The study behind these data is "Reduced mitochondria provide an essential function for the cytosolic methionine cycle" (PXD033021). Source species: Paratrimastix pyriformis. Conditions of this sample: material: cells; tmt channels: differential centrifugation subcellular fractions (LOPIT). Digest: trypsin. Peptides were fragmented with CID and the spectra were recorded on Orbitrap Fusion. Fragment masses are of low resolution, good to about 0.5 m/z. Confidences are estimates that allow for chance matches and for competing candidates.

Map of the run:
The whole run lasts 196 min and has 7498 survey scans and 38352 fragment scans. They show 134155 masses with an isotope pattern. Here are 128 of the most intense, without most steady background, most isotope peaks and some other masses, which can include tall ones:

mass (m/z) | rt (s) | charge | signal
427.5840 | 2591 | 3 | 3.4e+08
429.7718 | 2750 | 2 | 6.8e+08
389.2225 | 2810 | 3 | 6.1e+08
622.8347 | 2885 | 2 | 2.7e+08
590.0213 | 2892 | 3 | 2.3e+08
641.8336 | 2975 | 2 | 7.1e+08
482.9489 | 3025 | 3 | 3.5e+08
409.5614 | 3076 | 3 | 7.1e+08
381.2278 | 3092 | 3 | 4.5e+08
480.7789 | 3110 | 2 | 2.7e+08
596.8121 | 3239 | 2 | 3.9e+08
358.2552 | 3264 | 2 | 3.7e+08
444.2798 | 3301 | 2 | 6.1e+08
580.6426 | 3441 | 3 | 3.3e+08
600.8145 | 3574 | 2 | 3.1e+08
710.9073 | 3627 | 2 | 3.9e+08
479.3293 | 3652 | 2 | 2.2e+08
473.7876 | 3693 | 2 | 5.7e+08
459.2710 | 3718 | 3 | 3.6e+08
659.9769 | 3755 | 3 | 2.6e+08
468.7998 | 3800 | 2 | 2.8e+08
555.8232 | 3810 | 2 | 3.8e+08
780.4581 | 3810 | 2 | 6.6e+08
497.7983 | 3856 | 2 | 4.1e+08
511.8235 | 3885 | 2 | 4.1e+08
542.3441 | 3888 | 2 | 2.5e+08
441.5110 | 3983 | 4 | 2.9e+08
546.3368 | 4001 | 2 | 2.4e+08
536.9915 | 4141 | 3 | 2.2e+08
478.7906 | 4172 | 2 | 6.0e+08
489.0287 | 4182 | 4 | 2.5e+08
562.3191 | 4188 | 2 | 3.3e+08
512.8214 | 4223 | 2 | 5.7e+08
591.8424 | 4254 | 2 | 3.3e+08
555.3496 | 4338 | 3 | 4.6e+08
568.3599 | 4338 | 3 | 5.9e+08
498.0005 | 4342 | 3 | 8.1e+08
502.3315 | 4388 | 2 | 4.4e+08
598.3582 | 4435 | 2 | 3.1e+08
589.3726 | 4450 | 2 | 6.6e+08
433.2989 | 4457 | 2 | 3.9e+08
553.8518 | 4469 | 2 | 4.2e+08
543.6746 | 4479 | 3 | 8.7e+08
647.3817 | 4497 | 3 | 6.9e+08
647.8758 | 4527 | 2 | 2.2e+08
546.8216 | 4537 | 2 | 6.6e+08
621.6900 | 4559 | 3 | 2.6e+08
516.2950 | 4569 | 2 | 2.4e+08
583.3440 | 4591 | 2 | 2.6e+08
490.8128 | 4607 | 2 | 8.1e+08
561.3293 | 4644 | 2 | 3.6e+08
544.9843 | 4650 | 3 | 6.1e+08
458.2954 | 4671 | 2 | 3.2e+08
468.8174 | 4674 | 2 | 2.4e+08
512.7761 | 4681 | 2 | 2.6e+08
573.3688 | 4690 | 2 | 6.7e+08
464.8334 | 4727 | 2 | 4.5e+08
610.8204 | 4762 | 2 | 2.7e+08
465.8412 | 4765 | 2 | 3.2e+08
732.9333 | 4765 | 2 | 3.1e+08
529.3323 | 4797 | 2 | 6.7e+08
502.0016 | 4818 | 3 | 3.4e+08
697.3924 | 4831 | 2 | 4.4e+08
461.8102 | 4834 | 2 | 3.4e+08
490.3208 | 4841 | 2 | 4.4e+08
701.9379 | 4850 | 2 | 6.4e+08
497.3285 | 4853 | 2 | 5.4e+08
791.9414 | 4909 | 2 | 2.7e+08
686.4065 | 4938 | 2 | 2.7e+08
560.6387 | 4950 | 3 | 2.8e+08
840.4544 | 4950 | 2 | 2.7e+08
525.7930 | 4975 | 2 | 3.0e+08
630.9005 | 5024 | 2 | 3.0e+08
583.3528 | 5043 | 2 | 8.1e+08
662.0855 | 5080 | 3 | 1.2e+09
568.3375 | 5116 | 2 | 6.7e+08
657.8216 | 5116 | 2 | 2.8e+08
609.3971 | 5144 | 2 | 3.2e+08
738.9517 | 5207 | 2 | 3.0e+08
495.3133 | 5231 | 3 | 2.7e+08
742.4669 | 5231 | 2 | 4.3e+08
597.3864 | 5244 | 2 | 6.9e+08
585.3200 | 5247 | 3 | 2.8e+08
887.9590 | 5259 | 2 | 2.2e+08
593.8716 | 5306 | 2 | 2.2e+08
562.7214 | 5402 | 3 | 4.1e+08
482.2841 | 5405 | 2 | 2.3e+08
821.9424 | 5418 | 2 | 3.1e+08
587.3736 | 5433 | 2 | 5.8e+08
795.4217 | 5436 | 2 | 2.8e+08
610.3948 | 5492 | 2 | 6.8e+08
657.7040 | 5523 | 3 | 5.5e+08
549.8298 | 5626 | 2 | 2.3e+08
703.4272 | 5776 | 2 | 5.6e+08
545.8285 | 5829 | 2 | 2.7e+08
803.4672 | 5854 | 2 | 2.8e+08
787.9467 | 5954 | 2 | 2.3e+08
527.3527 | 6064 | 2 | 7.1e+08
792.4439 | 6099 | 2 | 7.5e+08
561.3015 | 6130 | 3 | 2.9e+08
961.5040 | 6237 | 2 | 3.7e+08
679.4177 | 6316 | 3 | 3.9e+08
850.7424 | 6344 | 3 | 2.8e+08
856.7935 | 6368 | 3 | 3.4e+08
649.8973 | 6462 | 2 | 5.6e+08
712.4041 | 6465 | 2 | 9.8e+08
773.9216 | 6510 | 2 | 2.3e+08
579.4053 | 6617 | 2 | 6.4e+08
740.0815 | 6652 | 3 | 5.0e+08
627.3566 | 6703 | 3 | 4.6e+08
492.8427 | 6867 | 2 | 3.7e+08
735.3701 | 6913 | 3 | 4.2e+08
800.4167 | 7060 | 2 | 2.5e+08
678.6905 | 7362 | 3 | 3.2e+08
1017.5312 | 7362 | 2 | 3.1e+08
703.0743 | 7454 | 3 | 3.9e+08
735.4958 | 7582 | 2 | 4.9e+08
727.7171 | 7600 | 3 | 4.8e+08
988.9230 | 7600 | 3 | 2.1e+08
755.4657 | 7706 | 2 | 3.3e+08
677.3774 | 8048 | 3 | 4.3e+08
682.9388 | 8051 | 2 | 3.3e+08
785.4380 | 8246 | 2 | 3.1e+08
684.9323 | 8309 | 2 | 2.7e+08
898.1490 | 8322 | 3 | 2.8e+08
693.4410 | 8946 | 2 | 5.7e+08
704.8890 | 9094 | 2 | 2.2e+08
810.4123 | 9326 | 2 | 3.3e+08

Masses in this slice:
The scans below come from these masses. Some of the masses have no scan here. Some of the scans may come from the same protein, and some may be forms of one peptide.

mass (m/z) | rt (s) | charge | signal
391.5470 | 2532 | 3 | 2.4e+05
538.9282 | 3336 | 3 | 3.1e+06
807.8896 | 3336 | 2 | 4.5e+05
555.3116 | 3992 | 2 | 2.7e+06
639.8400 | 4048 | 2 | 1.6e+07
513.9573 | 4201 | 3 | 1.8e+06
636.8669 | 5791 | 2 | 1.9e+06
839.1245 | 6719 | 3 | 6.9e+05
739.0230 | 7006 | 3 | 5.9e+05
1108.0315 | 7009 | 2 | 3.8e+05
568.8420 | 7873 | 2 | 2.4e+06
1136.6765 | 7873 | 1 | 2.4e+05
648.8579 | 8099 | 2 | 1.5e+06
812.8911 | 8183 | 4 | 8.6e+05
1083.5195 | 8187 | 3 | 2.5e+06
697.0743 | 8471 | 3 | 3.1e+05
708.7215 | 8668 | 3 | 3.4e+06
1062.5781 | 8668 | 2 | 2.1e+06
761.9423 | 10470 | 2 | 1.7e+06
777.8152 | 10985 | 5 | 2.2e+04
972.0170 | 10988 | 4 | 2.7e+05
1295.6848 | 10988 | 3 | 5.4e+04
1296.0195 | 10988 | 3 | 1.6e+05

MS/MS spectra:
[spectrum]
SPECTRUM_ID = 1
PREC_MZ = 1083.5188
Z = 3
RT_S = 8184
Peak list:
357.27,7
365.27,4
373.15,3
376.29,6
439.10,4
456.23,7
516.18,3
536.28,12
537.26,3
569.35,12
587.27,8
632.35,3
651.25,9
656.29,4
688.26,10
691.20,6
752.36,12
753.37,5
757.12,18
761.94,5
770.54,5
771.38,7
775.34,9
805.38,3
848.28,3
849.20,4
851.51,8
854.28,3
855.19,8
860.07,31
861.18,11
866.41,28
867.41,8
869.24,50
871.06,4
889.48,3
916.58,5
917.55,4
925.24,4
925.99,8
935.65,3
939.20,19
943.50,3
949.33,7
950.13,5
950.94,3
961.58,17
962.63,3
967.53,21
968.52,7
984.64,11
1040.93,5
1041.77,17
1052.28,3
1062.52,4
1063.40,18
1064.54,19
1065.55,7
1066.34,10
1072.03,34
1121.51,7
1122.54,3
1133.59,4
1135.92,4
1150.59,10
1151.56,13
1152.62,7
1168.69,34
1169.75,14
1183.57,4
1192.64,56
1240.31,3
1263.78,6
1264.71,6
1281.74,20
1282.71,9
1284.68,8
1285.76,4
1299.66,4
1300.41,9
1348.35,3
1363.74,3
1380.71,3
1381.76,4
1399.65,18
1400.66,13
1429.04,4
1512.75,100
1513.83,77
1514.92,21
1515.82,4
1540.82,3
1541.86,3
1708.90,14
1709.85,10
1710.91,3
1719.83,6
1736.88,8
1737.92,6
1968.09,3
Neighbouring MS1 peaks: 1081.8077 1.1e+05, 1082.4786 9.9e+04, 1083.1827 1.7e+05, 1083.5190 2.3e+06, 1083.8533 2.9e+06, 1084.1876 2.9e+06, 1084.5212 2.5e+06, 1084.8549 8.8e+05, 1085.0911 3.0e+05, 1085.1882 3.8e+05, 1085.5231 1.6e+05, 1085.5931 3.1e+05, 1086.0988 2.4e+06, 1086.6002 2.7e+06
Peak labels: y1 376.29; y2 536.28; y2 isotope 537.26; b4-H2O 569.35; b4 587.27; y3 651.25; b5 688.26; y4 752.36; y4 isotope 753.37; b11^2 757.12; b6 775.34; b12^2 805.38; b13^2 855.19; y13-H2O^2 860.07; y5 866.41; y5 isotope 867.41; y13^2 869.24; b7-H2O 943.50; b7 961.58; b7 isotope 962.63; y6 967.53; y6 isotope 968.52; b15^2 984.64; y16^2 or y7-NH3 1064.54; b8 1121.51; b8 isotope 1122.54; y8-H2O 1150.59; y8-NH3 1151.56; y8-NH3 isotope 1152.62; y8 1168.69; y8 isotope 1169.75; y9 1281.74; y9 isotope 1282.71; b9 1284.68; b9 isotope 1285.76; b21^2 1299.66; y10-NH3 1363.74; y10 1380.71; b10 1399.65; b10 isotope 1400.66; b11 1512.75; b11 isotope 1513.83; y11 1540.82; y11 isotope 1541.86; b13 1708.90; b13 isotope 1709.85; y13 1736.88; y13 isotope 1737.92; b15 1968.09
Call: [TMT6plex]-GQTATSWC[Carbamidomethyl]YDLPVC[Carbamidomethyl]VLSNTNTDC[Carbamidomethyl]K[TMT6plex] [near certain, 99%]

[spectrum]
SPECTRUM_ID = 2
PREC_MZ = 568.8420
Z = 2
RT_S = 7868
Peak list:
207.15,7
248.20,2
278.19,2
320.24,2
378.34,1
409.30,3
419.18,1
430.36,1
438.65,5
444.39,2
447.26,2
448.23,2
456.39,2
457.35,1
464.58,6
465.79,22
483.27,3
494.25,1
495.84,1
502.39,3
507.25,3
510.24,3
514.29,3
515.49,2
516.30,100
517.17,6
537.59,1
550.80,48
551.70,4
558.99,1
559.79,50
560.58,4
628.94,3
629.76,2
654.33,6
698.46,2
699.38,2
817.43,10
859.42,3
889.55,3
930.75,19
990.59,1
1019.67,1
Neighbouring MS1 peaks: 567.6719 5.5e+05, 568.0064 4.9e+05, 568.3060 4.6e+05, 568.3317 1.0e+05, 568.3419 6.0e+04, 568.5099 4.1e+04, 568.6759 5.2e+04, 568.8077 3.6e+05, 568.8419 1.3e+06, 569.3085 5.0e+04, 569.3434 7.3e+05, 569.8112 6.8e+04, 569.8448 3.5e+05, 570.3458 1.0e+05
Peak labels: y2 207.15; y4 483.27; precursor-H2O^2 559.79; b4 654.33; b5 817.43; b6 930.75
Call: [TMT6plex]-ITPIYLTS [near certain, 98%]

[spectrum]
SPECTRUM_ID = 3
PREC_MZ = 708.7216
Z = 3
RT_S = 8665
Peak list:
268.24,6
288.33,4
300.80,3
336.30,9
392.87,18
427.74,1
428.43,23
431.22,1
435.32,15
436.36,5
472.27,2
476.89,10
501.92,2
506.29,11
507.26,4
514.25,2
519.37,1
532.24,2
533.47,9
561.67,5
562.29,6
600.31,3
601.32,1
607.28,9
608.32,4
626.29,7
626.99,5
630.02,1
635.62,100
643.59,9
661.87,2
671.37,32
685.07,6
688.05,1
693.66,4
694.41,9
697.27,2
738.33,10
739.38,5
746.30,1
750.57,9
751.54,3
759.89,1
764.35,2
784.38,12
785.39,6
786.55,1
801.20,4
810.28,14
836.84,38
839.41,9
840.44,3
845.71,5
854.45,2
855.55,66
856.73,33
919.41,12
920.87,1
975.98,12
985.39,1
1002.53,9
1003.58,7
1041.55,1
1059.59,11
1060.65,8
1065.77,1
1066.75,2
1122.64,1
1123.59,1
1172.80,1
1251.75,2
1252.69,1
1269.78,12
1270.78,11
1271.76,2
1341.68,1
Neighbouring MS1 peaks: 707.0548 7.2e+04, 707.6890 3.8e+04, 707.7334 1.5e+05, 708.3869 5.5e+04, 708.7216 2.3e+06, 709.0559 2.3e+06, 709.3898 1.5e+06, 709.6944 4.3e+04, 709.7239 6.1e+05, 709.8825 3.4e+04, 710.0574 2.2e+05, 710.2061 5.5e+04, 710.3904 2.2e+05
Peak labels: y2 288.33; b4^2 336.30; b5^2 392.87; b6^2 428.43; y3 435.32; y3 isotope 436.36; b7^2 476.89; y8^2 501.92; y4 506.29; y4 isotope 507.26; b8^2 533.47; b3 600.31; b3 isotope 601.32; y5 607.28; y5 isotope 608.32; y11-H2O^2 626.29; y11^2 635.62; b10^2 643.59; b4 671.37; b11-H2O^2 685.07; y6 738.33; y6 isotope 739.38; b12-H2O^2 750.57; b5 784.38; b5 isotope 785.39; b13^2 810.28; b14-H2O^2 836.84; y7 839.41; y7 isotope 840.44; b14^2 845.71; b6 855.55; b6 isotope 856.73; b15^2 919.41; b16^2 975.98; y8 1002.53; y8 isotope 1003.58; y9 1059.59; y9 isotope 1060.65; y11 1269.78; y11 isotope 1270.78
Call: [TMT6plex]-QNQALAPIGYTMTAFLR [near certain, 99%]

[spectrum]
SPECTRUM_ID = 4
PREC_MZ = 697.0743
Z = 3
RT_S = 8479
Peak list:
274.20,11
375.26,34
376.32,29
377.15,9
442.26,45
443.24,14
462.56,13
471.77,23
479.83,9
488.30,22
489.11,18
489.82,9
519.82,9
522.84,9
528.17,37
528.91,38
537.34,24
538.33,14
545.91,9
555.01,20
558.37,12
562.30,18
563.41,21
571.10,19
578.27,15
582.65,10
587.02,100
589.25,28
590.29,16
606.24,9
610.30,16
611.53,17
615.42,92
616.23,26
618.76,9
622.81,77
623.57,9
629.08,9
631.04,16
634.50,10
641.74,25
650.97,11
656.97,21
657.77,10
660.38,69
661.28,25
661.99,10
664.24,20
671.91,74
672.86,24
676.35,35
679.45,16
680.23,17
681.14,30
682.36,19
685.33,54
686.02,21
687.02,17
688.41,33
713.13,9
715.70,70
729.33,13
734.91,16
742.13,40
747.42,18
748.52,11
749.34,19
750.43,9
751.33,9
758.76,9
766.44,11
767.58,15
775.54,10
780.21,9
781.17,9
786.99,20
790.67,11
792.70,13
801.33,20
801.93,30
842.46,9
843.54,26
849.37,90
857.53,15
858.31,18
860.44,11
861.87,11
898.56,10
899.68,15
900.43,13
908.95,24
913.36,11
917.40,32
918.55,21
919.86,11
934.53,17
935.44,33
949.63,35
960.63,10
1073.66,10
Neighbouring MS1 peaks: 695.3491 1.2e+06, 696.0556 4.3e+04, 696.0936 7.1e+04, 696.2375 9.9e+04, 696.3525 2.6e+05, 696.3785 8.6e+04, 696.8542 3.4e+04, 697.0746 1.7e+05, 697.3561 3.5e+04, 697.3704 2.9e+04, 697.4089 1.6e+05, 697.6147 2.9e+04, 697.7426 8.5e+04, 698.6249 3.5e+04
Peak labels: y2 274.20; y3 375.26; y4 488.30; b9^2 537.34; b10^2 587.02; y5 589.25; b11^2 615.42; y6 660.38; y6 isotope 661.28; b12^2 671.91; b13^2 715.70; b14-H2O^2 742.13; y7 747.42; y7 isotope 748.52; b15^2 801.93; y8 860.44; y9 917.40; y9 isotope 918.55; b9 1073.66
Call: [TMT6plex]-ATALADTSLVGLSATLTVR [very likely, 90%]

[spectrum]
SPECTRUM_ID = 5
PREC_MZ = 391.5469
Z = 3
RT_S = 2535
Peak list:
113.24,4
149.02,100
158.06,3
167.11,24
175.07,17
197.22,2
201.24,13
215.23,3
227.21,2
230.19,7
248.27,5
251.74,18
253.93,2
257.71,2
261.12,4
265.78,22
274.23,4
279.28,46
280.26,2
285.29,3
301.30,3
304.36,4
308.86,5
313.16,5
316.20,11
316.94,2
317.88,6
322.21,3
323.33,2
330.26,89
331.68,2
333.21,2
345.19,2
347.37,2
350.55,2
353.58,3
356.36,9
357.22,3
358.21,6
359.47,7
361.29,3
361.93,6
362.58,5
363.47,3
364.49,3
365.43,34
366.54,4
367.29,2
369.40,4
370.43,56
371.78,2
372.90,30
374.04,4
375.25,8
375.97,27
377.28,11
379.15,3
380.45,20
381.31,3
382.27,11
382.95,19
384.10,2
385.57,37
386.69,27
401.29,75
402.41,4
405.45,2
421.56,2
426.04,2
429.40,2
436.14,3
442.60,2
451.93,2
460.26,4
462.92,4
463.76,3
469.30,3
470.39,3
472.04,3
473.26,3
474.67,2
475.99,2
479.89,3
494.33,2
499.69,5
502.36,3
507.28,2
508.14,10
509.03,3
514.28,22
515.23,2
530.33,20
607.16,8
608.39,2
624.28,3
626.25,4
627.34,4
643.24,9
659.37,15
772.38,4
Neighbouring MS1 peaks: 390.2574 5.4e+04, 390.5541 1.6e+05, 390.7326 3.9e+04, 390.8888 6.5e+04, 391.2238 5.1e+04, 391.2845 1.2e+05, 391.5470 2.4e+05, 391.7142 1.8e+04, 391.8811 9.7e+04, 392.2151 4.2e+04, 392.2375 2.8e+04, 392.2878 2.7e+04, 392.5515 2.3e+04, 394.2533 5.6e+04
Peak labels: y1 175.07; y3^2 201.24; b2^2 265.78; b3^2 330.26; precursor-H2O^3 385.57; y3 401.29; y3 isotope 402.41; y4 514.28; y4 isotope 515.23; b2 530.33; y5 643.24; b3 659.37; b4 772.38
Call: [TMT6plex]-YHELPER [very likely, 95%]

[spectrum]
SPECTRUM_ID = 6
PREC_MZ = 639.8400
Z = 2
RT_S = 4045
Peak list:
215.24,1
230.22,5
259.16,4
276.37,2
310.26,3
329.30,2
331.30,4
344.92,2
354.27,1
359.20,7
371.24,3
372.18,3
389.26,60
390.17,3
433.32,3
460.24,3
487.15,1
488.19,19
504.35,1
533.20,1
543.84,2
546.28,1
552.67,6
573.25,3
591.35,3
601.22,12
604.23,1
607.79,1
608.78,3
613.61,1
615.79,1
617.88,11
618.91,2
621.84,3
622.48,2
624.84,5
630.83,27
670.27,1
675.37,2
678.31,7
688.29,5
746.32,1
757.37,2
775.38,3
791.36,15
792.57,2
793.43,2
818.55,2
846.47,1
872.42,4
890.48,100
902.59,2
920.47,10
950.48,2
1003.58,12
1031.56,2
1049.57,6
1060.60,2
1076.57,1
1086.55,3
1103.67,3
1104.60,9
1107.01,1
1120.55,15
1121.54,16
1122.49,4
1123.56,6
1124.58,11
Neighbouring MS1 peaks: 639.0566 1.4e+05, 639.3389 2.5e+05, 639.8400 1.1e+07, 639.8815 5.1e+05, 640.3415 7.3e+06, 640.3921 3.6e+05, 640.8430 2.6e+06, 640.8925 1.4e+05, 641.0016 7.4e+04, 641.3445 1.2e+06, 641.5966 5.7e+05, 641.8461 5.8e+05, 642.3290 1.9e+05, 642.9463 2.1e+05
Peak labels: y2-NH3 259.16; b1 359.20; y3-H2O 371.24; y3-NH3 372.18; y3 389.26; y3 isotope 390.17; a2 460.24; b2 488.19; y5 591.35; b3 601.22; precursor-H2O^2 630.83; y6 678.31; b4 688.29; b5 775.38; y7 791.36; b6-H2O 872.42; b6 890.48; y8 920.47; b7 1003.58; b8-H2O 1086.55; b8 1104.60
Call: [TMT6plex]-EEISSDLTR [near certain, 99%]

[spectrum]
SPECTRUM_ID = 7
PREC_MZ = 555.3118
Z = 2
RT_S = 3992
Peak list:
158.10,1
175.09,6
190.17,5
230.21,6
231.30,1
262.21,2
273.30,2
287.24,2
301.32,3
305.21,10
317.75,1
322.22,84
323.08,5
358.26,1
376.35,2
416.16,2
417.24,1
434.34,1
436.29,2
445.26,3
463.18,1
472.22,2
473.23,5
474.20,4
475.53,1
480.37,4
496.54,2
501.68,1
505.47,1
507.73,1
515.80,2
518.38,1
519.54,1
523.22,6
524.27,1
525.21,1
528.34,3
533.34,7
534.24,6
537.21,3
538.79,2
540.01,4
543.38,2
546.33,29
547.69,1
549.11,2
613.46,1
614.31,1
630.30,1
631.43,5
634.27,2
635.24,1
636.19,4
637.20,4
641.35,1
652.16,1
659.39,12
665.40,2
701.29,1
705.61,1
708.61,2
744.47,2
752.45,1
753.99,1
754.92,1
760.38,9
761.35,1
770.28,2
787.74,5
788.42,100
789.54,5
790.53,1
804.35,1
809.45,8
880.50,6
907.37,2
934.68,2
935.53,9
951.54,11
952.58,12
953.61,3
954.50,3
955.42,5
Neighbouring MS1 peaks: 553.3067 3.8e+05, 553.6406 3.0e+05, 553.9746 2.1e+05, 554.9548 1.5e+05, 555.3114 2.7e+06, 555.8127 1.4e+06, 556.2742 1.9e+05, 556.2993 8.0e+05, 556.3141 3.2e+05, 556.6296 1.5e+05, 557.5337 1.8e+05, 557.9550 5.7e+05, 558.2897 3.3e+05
Peak labels: y1 175.09; a1 273.30; b1 301.32; y2-NH3 305.21; y2 322.22; b3 445.26; b4-H2O 528.34; a5 631.43; b5 659.39; a6 760.38; b6 788.42; b6 isotope 789.54; y7 809.45; b7 935.53
Call: [TMT6plex]-AGSTIEFR [near certain, 99%]

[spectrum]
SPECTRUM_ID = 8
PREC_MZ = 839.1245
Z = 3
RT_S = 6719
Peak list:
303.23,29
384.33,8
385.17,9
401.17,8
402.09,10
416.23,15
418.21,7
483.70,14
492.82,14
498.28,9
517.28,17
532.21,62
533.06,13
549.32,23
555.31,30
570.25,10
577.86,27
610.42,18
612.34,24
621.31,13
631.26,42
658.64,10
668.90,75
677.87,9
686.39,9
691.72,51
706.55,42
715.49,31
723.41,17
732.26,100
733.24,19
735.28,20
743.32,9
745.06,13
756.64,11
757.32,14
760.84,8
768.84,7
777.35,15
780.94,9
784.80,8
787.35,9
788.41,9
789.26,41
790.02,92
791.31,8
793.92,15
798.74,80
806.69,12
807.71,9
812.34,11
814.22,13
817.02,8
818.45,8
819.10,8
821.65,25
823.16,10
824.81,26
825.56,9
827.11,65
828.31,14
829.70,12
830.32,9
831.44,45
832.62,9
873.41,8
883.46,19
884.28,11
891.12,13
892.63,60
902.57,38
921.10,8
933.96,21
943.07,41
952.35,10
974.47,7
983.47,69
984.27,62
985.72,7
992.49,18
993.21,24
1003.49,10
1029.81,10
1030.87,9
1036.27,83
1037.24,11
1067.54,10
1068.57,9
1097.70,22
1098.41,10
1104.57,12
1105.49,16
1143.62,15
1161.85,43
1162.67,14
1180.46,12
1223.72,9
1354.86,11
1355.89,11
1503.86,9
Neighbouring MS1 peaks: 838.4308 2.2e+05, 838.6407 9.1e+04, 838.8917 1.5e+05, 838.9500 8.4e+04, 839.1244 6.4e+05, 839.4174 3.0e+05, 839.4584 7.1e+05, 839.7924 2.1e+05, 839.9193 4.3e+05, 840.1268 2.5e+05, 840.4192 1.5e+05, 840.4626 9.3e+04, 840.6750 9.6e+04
Peak labels: y2 303.23; y3-NH3 401.17; b2 416.23; y3 418.21; b3 517.28; y4 532.21; y4 isotope 533.06; b11^2 621.31; y5 631.26; b12-H2O^2 668.90; b12^2 677.87; b13^2 706.55; b5 715.49; y6 732.26; y6 isotope 733.24; b15-H2O^2 798.74; b6 812.34; y7 831.44; y7 isotope 832.62; b17^2 892.63; y8 902.57; b18^2 943.07; b19-H2O^2 983.47; y9-H2O 985.72; b19^2 992.49; y9 1003.49; b9 1097.70; y10 1104.57; b12 1354.86; b12 isotope 1355.89
Call: [TMT6plex]-SVTPTPTALGSIGTTAVTVNN[Deamidated]QR [toss-up, 60%] or [TMT6plex]-SVTPTPTALGSIGTTAVTVNNQ[Deamidated]R [long shot, 30%] or [TMT6plex]-SVTPTPTALGSIGTTAVTVN[Deamidated]NQR [long shot, 5%]

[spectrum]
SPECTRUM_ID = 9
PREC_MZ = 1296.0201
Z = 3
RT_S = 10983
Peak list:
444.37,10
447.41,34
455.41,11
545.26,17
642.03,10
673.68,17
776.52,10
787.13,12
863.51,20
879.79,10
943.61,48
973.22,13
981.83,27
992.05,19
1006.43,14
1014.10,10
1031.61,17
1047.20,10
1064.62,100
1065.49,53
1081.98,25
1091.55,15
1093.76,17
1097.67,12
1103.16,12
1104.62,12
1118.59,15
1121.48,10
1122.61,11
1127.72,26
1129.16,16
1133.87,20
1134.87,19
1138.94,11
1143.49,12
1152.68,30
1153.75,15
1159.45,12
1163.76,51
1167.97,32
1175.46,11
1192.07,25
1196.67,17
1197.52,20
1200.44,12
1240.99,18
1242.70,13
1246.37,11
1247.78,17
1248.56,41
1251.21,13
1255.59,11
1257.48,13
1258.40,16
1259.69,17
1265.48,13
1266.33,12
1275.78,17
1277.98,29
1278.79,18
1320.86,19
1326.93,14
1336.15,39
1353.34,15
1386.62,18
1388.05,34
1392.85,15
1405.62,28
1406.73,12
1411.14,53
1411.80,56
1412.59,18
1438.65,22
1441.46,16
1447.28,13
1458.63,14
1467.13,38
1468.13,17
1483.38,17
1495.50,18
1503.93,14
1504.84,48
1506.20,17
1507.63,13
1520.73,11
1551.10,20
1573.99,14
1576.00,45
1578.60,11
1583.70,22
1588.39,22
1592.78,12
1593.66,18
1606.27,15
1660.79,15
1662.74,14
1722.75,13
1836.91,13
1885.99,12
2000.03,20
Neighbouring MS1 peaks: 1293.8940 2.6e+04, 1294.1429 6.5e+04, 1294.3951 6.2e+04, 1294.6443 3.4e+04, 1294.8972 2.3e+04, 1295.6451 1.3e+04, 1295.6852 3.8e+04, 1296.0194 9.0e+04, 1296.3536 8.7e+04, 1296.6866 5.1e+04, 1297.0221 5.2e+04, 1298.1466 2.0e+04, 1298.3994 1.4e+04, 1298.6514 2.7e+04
Peak labels: b2 444.37; y2 447.41; y5 776.52; y6 863.51; y16^2 943.61; b7 1031.61; y9 1064.62; y9 isotope 1065.49; b8 1118.59; y10 1163.76; b20^2 1240.99; y22^2 1247.78; y11-H2O 1259.69; b23^2 1411.14; b11 1504.84; b12-H2O 1573.99; y14 1576.00; b28^2 1606.27; b15 1836.91; y16 1885.99; b16 2000.03
Call: [TMT6plex]-ITPIYLTSC[Carbamidomethyl]LLSSGTYYFGLQNVGGSSTEVAK[TMT6plex] selected as M+1 [near certain, 99%]

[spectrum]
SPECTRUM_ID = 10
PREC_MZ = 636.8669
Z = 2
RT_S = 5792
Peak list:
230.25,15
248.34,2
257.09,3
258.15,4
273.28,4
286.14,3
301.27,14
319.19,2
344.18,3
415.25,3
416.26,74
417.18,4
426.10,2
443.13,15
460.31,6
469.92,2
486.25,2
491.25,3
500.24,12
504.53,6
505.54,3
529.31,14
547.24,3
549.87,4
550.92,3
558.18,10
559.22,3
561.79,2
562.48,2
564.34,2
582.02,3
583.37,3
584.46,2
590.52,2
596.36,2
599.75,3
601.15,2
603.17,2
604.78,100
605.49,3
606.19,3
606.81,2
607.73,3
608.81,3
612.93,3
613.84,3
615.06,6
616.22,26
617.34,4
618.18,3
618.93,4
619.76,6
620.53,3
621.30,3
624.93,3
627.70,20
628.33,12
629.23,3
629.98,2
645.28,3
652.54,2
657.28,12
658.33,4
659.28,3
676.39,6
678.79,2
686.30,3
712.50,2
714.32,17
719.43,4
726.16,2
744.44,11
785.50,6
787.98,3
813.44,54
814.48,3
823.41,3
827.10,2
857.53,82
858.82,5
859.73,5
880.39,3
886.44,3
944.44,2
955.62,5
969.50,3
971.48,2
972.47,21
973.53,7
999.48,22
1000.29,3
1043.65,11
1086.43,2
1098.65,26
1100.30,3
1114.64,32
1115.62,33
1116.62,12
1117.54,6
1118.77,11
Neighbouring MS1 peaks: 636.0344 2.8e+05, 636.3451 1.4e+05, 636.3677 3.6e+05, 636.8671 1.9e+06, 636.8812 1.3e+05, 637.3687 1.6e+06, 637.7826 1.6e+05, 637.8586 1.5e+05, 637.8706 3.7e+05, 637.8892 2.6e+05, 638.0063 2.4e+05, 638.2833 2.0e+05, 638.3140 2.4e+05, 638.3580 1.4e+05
Peak labels: a1 273.28; b1 301.27; b2 416.26; b2 isotope 417.18; y3-NH3 443.13; y3 460.31; b3 529.31; y5 616.22; y5 isotope 617.34; precursor-H2O^2 627.70; b4 657.28; b4 isotope 658.33; b5 714.32; y6 744.44; b6 813.44; b6 isotope 814.48; y7 857.53; y8 972.47; y8 isotope 973.53; b7 999.48; b7 isotope 1000.29; b8 1098.65
Call: [TMT6plex]-ADLQGVWVR [near certain, 99%]

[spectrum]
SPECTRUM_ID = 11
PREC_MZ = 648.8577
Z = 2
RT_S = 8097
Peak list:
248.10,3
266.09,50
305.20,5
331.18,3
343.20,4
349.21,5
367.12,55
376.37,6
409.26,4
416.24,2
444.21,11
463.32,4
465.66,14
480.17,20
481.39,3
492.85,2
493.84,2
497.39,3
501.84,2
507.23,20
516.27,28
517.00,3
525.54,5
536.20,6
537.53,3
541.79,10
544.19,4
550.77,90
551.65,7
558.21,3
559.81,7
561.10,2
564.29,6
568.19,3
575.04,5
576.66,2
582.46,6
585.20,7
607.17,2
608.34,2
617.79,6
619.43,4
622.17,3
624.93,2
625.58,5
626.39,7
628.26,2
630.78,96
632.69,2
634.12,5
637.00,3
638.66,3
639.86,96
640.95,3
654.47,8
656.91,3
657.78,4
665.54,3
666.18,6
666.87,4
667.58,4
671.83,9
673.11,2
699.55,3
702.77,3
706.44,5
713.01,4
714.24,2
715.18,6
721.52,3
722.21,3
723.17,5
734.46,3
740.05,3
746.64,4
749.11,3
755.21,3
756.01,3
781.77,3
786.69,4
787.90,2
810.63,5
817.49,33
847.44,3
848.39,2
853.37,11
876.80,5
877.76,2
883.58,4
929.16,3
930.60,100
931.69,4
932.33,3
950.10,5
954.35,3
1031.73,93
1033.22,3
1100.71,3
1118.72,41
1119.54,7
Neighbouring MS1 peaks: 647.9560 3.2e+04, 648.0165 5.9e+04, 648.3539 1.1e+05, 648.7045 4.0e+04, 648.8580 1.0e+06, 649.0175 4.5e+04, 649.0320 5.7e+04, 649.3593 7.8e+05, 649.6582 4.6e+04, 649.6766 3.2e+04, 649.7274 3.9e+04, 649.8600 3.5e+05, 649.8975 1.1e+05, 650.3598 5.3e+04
Against scan 2, this peptide measures about 160.03 Da heavier. Recurring here: scan 2's b4, b5 and b6. Moved by the same mass: that scan's y2 to 367.12 (y3 here).
Peak labels: y2-H2O 248.10; y2 266.09; b1 343.20; y3 367.12; a2 416.24; b2 444.21; y4 480.17; precursor-H2O^2 639.86; b4 654.47; b5 817.49; y7 853.37; b6 930.60; b6 isotope 931.69; b7 1031.73; b8-H2O 1100.71; b8 1118.72; b8 isotope 1119.54
Call: [TMT6plex]-ITPIYLTSC[Carbamidomethyl] [near certain, 99%]

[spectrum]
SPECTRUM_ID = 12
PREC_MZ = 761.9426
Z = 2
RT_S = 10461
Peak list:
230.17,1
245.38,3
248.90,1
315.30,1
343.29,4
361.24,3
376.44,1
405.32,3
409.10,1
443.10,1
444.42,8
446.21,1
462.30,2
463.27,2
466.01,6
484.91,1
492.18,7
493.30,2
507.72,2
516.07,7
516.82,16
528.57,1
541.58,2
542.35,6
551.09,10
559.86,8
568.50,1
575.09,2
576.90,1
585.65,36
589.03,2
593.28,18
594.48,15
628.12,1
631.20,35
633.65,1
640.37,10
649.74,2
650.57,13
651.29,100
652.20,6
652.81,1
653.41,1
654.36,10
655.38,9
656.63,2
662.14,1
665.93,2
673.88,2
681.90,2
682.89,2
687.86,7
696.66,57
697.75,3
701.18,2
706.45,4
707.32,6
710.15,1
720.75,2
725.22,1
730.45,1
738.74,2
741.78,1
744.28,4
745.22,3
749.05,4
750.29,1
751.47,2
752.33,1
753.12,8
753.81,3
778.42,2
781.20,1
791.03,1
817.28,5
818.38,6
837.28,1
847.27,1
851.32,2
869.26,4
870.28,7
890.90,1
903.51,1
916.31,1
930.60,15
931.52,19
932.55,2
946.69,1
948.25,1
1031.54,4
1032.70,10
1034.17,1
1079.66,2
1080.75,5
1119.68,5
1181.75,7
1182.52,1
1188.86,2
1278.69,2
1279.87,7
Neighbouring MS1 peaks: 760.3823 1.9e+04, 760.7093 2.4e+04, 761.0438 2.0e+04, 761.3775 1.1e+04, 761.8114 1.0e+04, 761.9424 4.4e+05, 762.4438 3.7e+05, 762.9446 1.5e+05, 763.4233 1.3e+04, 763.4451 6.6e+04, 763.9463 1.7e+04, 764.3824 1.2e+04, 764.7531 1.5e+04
Against scan 11, this peptide measures about 226.17 Da heavier. Shared peaks include that scan's b1, b2, b4, b6 and b7. Moved by the same mass: scan 11's y2 to 492.18 (y4 here), y3 to 593.28 (y5 here), y4 to 706.45 (y6 here).
Peak labels: b1 343.29; y3 405.32; b2 444.42; y4 492.18; y4 isotope 493.30; y5 593.28; b4 654.36; y6 706.45; b6 930.60; b7 1031.54; b9 1278.69
Call: [TMT6plex]-ITPIYLTSC[Carbamidomethyl]LL [very likely, 90%]

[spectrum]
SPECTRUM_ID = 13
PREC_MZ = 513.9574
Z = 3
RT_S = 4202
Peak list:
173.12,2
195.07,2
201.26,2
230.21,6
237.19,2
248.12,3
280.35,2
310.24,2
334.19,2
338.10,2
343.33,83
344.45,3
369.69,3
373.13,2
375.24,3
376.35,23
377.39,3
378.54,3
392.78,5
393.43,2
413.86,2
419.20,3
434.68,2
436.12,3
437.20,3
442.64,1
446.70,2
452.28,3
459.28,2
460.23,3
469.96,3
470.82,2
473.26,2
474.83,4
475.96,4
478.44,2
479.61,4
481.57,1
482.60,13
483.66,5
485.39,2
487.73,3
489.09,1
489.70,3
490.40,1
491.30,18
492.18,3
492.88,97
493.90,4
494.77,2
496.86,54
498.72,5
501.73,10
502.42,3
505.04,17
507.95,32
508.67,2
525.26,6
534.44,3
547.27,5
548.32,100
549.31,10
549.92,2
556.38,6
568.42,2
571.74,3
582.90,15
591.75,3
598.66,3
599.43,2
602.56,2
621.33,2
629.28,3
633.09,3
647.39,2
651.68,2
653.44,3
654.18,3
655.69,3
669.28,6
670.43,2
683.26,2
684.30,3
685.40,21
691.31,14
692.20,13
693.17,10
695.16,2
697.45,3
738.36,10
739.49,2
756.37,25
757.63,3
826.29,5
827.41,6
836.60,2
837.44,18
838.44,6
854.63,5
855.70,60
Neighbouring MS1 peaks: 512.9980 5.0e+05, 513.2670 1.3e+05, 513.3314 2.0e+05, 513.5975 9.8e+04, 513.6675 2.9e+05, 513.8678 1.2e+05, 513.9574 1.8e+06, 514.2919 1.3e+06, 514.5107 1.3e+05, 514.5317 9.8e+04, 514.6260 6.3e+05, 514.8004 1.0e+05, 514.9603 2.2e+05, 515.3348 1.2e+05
Peak labels: y4^2 343.33; y1 376.35; y1 isotope 377.39; y2 491.30; y2 isotope 492.18; y7^2 492.88; b6^2 496.86; precursor-H2O^3 507.95; y3 548.32; y3 isotope 549.31; b2 556.38; b8^2 582.90; y4 685.40; b4-H2O 738.36; b4-H2O isotope 739.49; b4 756.37; b5-H2O 837.44; b5-H2O isotope 838.44; b5 855.70
Call: [TMT6plex]-YYLSVHGDK[TMT6plex] [near certain, 99%]

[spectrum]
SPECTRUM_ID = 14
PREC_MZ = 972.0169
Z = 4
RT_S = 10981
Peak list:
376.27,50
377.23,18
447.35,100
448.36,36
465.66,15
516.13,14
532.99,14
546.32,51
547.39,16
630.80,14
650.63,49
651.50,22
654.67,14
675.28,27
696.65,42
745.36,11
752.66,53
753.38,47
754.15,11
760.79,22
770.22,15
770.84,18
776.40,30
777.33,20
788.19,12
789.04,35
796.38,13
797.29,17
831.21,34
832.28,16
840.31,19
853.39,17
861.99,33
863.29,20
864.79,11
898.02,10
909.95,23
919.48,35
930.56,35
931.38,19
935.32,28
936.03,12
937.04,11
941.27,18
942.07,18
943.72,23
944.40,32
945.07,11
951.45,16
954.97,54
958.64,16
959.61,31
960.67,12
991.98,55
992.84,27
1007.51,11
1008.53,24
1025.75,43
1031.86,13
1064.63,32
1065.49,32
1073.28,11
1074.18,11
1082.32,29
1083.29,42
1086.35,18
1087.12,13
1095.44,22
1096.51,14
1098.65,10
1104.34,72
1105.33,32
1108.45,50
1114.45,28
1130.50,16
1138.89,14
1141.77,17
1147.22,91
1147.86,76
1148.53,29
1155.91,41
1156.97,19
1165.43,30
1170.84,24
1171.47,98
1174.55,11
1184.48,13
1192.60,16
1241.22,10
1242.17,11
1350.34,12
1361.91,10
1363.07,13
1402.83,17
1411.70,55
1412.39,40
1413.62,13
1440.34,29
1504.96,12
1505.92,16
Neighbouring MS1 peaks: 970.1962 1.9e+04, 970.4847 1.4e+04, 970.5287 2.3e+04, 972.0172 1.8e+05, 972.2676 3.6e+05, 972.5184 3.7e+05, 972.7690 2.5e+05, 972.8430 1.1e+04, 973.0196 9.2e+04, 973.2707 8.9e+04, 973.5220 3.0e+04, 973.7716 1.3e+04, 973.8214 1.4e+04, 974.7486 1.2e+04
Peak labels: y1 376.27; y1 isotope 377.23; y2 447.35; y2 isotope 448.36; y9^2 532.99; y3 546.32; y3 isotope 547.39; y4 675.28; y5 776.40; y15^2 861.99; y6 863.29; b6 930.56; b6 isotope 931.38; y16^2 943.72; y8 1007.51; y9 1064.63; b17-H2O^2 1073.28; b17^2 1082.32; y19^2 1104.34; y20^2 1147.86; b18^2 1155.91; b22^2 1361.91; b23^2 1411.70; b11 1504.96
Call: [TMT6plex]-ITPIYLTSC[Carbamidomethyl]LLSSGTYYFGLQNVGGSSTEVAK[TMT6plex] [near certain, 99%]

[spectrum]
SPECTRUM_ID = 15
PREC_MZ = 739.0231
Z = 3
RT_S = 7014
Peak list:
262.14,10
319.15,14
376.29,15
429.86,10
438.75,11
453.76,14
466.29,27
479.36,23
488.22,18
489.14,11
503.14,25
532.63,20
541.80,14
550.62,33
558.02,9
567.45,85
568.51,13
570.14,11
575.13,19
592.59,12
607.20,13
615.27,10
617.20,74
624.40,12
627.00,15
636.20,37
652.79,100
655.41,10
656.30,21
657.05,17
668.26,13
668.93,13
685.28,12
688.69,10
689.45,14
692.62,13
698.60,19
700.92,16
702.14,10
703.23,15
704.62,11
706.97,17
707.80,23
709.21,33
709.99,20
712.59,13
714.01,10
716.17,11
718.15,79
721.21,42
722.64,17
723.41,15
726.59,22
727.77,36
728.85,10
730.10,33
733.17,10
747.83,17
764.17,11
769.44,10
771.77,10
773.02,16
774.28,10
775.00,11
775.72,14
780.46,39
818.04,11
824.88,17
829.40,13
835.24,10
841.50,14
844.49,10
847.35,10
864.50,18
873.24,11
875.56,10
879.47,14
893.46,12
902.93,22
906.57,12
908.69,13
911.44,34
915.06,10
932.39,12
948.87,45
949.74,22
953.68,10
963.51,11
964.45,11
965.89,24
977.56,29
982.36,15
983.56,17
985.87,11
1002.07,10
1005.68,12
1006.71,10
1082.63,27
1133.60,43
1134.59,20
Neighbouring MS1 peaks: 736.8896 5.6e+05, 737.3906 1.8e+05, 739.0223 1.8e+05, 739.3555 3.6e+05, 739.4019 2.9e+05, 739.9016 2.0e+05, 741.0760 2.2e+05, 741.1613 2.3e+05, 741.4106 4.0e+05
Peak labels: y2 262.14; y3 319.15; y4 466.29; b9^2 617.20; b10^2 652.79; y12^2 or b4-NH3 655.41; y6 709.21; b11^2 718.15; y7 780.46; b14^2 875.56; b6 906.57; y8 911.44; b15^2 948.87; b16^2 or a7 977.56; y9 982.36; b7 1005.68
Call: [TMT6plex]-C[Carbamidomethyl]GQPYAVEVAMADQFGSR [very likely, 90%]

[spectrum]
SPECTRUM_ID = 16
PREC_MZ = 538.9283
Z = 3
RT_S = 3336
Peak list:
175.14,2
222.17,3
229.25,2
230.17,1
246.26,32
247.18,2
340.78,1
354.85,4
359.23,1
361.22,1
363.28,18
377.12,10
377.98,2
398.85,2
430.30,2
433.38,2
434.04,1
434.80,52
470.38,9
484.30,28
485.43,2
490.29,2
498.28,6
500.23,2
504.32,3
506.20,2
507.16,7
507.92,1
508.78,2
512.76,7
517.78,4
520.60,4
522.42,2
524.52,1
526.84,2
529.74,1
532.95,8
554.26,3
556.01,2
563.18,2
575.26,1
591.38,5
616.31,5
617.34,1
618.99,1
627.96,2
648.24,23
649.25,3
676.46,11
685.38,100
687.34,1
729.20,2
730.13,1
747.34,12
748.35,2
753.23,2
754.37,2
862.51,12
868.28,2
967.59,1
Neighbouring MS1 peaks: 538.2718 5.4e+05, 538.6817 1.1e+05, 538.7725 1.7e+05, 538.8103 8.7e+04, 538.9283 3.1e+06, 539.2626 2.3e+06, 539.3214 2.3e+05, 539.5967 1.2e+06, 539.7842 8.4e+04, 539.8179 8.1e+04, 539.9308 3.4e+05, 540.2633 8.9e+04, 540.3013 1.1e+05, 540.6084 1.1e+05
Peak labels: y2 246.26; b4^2 377.12; b2 430.30; b5^2 434.80; b6^2 484.30; y9^2 500.23; b7^2 512.76; precursor-H2O^3 532.95; y5 591.38; b3 616.31; b3 isotope 617.34; b9^2 627.96; y6 648.24; y6 isotope 649.25; b10-H2O^2 676.46; b10^2 685.38; y7 747.34; y7 isotope 748.35; b4 753.23; y8 862.51
Call: [TMT6plex]-EAWHDVGTEDAR [near certain, 99%]

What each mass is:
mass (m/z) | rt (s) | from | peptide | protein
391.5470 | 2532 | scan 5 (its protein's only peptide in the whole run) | [TMT6plex]-YHELPER | EF-hand domain-containing protein (A0ABQ8UWT5) (rests on one peptide)
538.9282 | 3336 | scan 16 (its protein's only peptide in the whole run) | [TMT6plex]-EAWHDVGTEDAR | Radial spoke protein 3 (A0ABQ8UPA8) (rests on one peptide)
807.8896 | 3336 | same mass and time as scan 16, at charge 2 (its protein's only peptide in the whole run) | [TMT6plex]-EAWHDVGTEDAR | Radial spoke protein 3 (A0ABQ8UPA8) (rests on one peptide)
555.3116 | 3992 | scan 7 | [TMT6plex]-AGSTIEFR | Fibronectin type-III domain-containing protein (A0ABQ8UGD9)
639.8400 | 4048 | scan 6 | [TMT6plex]-EEISSDLTR | Tenascin (A0ABQ8UT77)
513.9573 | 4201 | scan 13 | [TMT6plex]-YYLSVHGDK[TMT6plex] | Tenascin (A0ABQ8UT77)
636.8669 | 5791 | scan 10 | [TMT6plex]-ADLQGVWVR | Fibronectin type-III domain-containing protein (A0ABQ8UGD9)
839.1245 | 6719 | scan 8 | [TMT6plex]-SVTPTPTALGSIGTTAVTVNN[Deamidated]QR (site uncertain) | Tenascin (A0ABQ8UT77)
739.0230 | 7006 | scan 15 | [TMT6plex]-C[Carbamidomethyl]GQPYAVEVAMADQFGSR | Fibronectin type-III domain-containing protein (A0ABQ8UGD9)
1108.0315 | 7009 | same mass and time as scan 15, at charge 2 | [TMT6plex]-C[Carbamidomethyl]GQPYAVEVAMADQFGSR | Fibronectin type-III domain-containing protein (A0ABQ8UGD9)
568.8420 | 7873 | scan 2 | [TMT6plex]-ITPIYLTS | Tenascin (A0ABQ8UT77)
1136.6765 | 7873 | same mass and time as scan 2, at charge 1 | [TMT6plex]-ITPIYLTS | Tenascin (A0ABQ8UT77)
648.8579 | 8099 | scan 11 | [TMT6plex]-ITPIYLTSC[Carbamidomethyl] | Tenascin (A0ABQ8UT77)
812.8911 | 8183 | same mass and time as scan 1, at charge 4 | [TMT6plex]-GQTATSWC[Carbamidomethyl]YDLPVC[Carbamidomethyl]VLSNTNTDC[Carbamidomethyl]K[TMT6plex] | Tenascin (A0ABQ8UT77)
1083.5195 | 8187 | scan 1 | [TMT6plex]-GQTATSWC[Carbamidomethyl]YDLPVC[Carbamidomethyl]VLSNTNTDC[Carbamidomethyl]K[TMT6plex] | Tenascin (A0ABQ8UT77)
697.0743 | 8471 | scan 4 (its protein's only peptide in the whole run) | [TMT6plex]-ATALADTSLVGLSATLTVR | Uncharacterized protein (A0ABQ8UYK7) (rests on one peptide)
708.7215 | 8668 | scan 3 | [TMT6plex]-QNQALAPIGYTMTAFLR | Tenascin (A0ABQ8UT77)
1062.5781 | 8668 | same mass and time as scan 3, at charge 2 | [TMT6plex]-QNQALAPIGYTMTAFLR | Tenascin (A0ABQ8UT77)
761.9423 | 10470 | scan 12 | [TMT6plex]-ITPIYLTSC[Carbamidomethyl]LL | Tenascin (A0ABQ8UT77)
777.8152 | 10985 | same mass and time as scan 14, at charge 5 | [TMT6plex]-ITPIYLTSC[Carbamidomethyl]LLSSGTYYFGLQNVGGSSTEVAK[TMT6plex] | Tenascin (A0ABQ8UT77)
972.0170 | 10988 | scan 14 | [TMT6plex]-ITPIYLTSC[Carbamidomethyl]LLSSGTYYFGLQNVGGSSTEVAK[TMT6plex] | Tenascin (A0ABQ8UT77)
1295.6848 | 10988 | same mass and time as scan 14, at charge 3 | [TMT6plex]-ITPIYLTSC[Carbamidomethyl]LLSSGTYYFGLQNVGGSSTEVAK[TMT6plex] | Tenascin (A0ABQ8UT77)
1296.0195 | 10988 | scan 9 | [TMT6plex]-ITPIYLTSC[Carbamidomethyl]LLSSGTYYFGLQNVGGSSTEVAK[TMT6plex] selected as M+1 | Tenascin (A0ABQ8UT77)

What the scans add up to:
- Scans 1, 2, 3, 6, 8, 9, 11, 12, 13 and 14: 9 peptides of Tenascin (PAPYR_951, A0ABQ8UT77). These scans cover residues 116-147, 154-176, 235-243, 621-646 and 708-731 of its 3574 residues.
- Scans 7, 10 and 15: 3 peptides of Fibronectin type-III domain-containing protein (PAPYR_7668, A0ABQ8UGD9). These scans cover residues 335-342, 867-884 and 1137-1145 of its 1288 residues.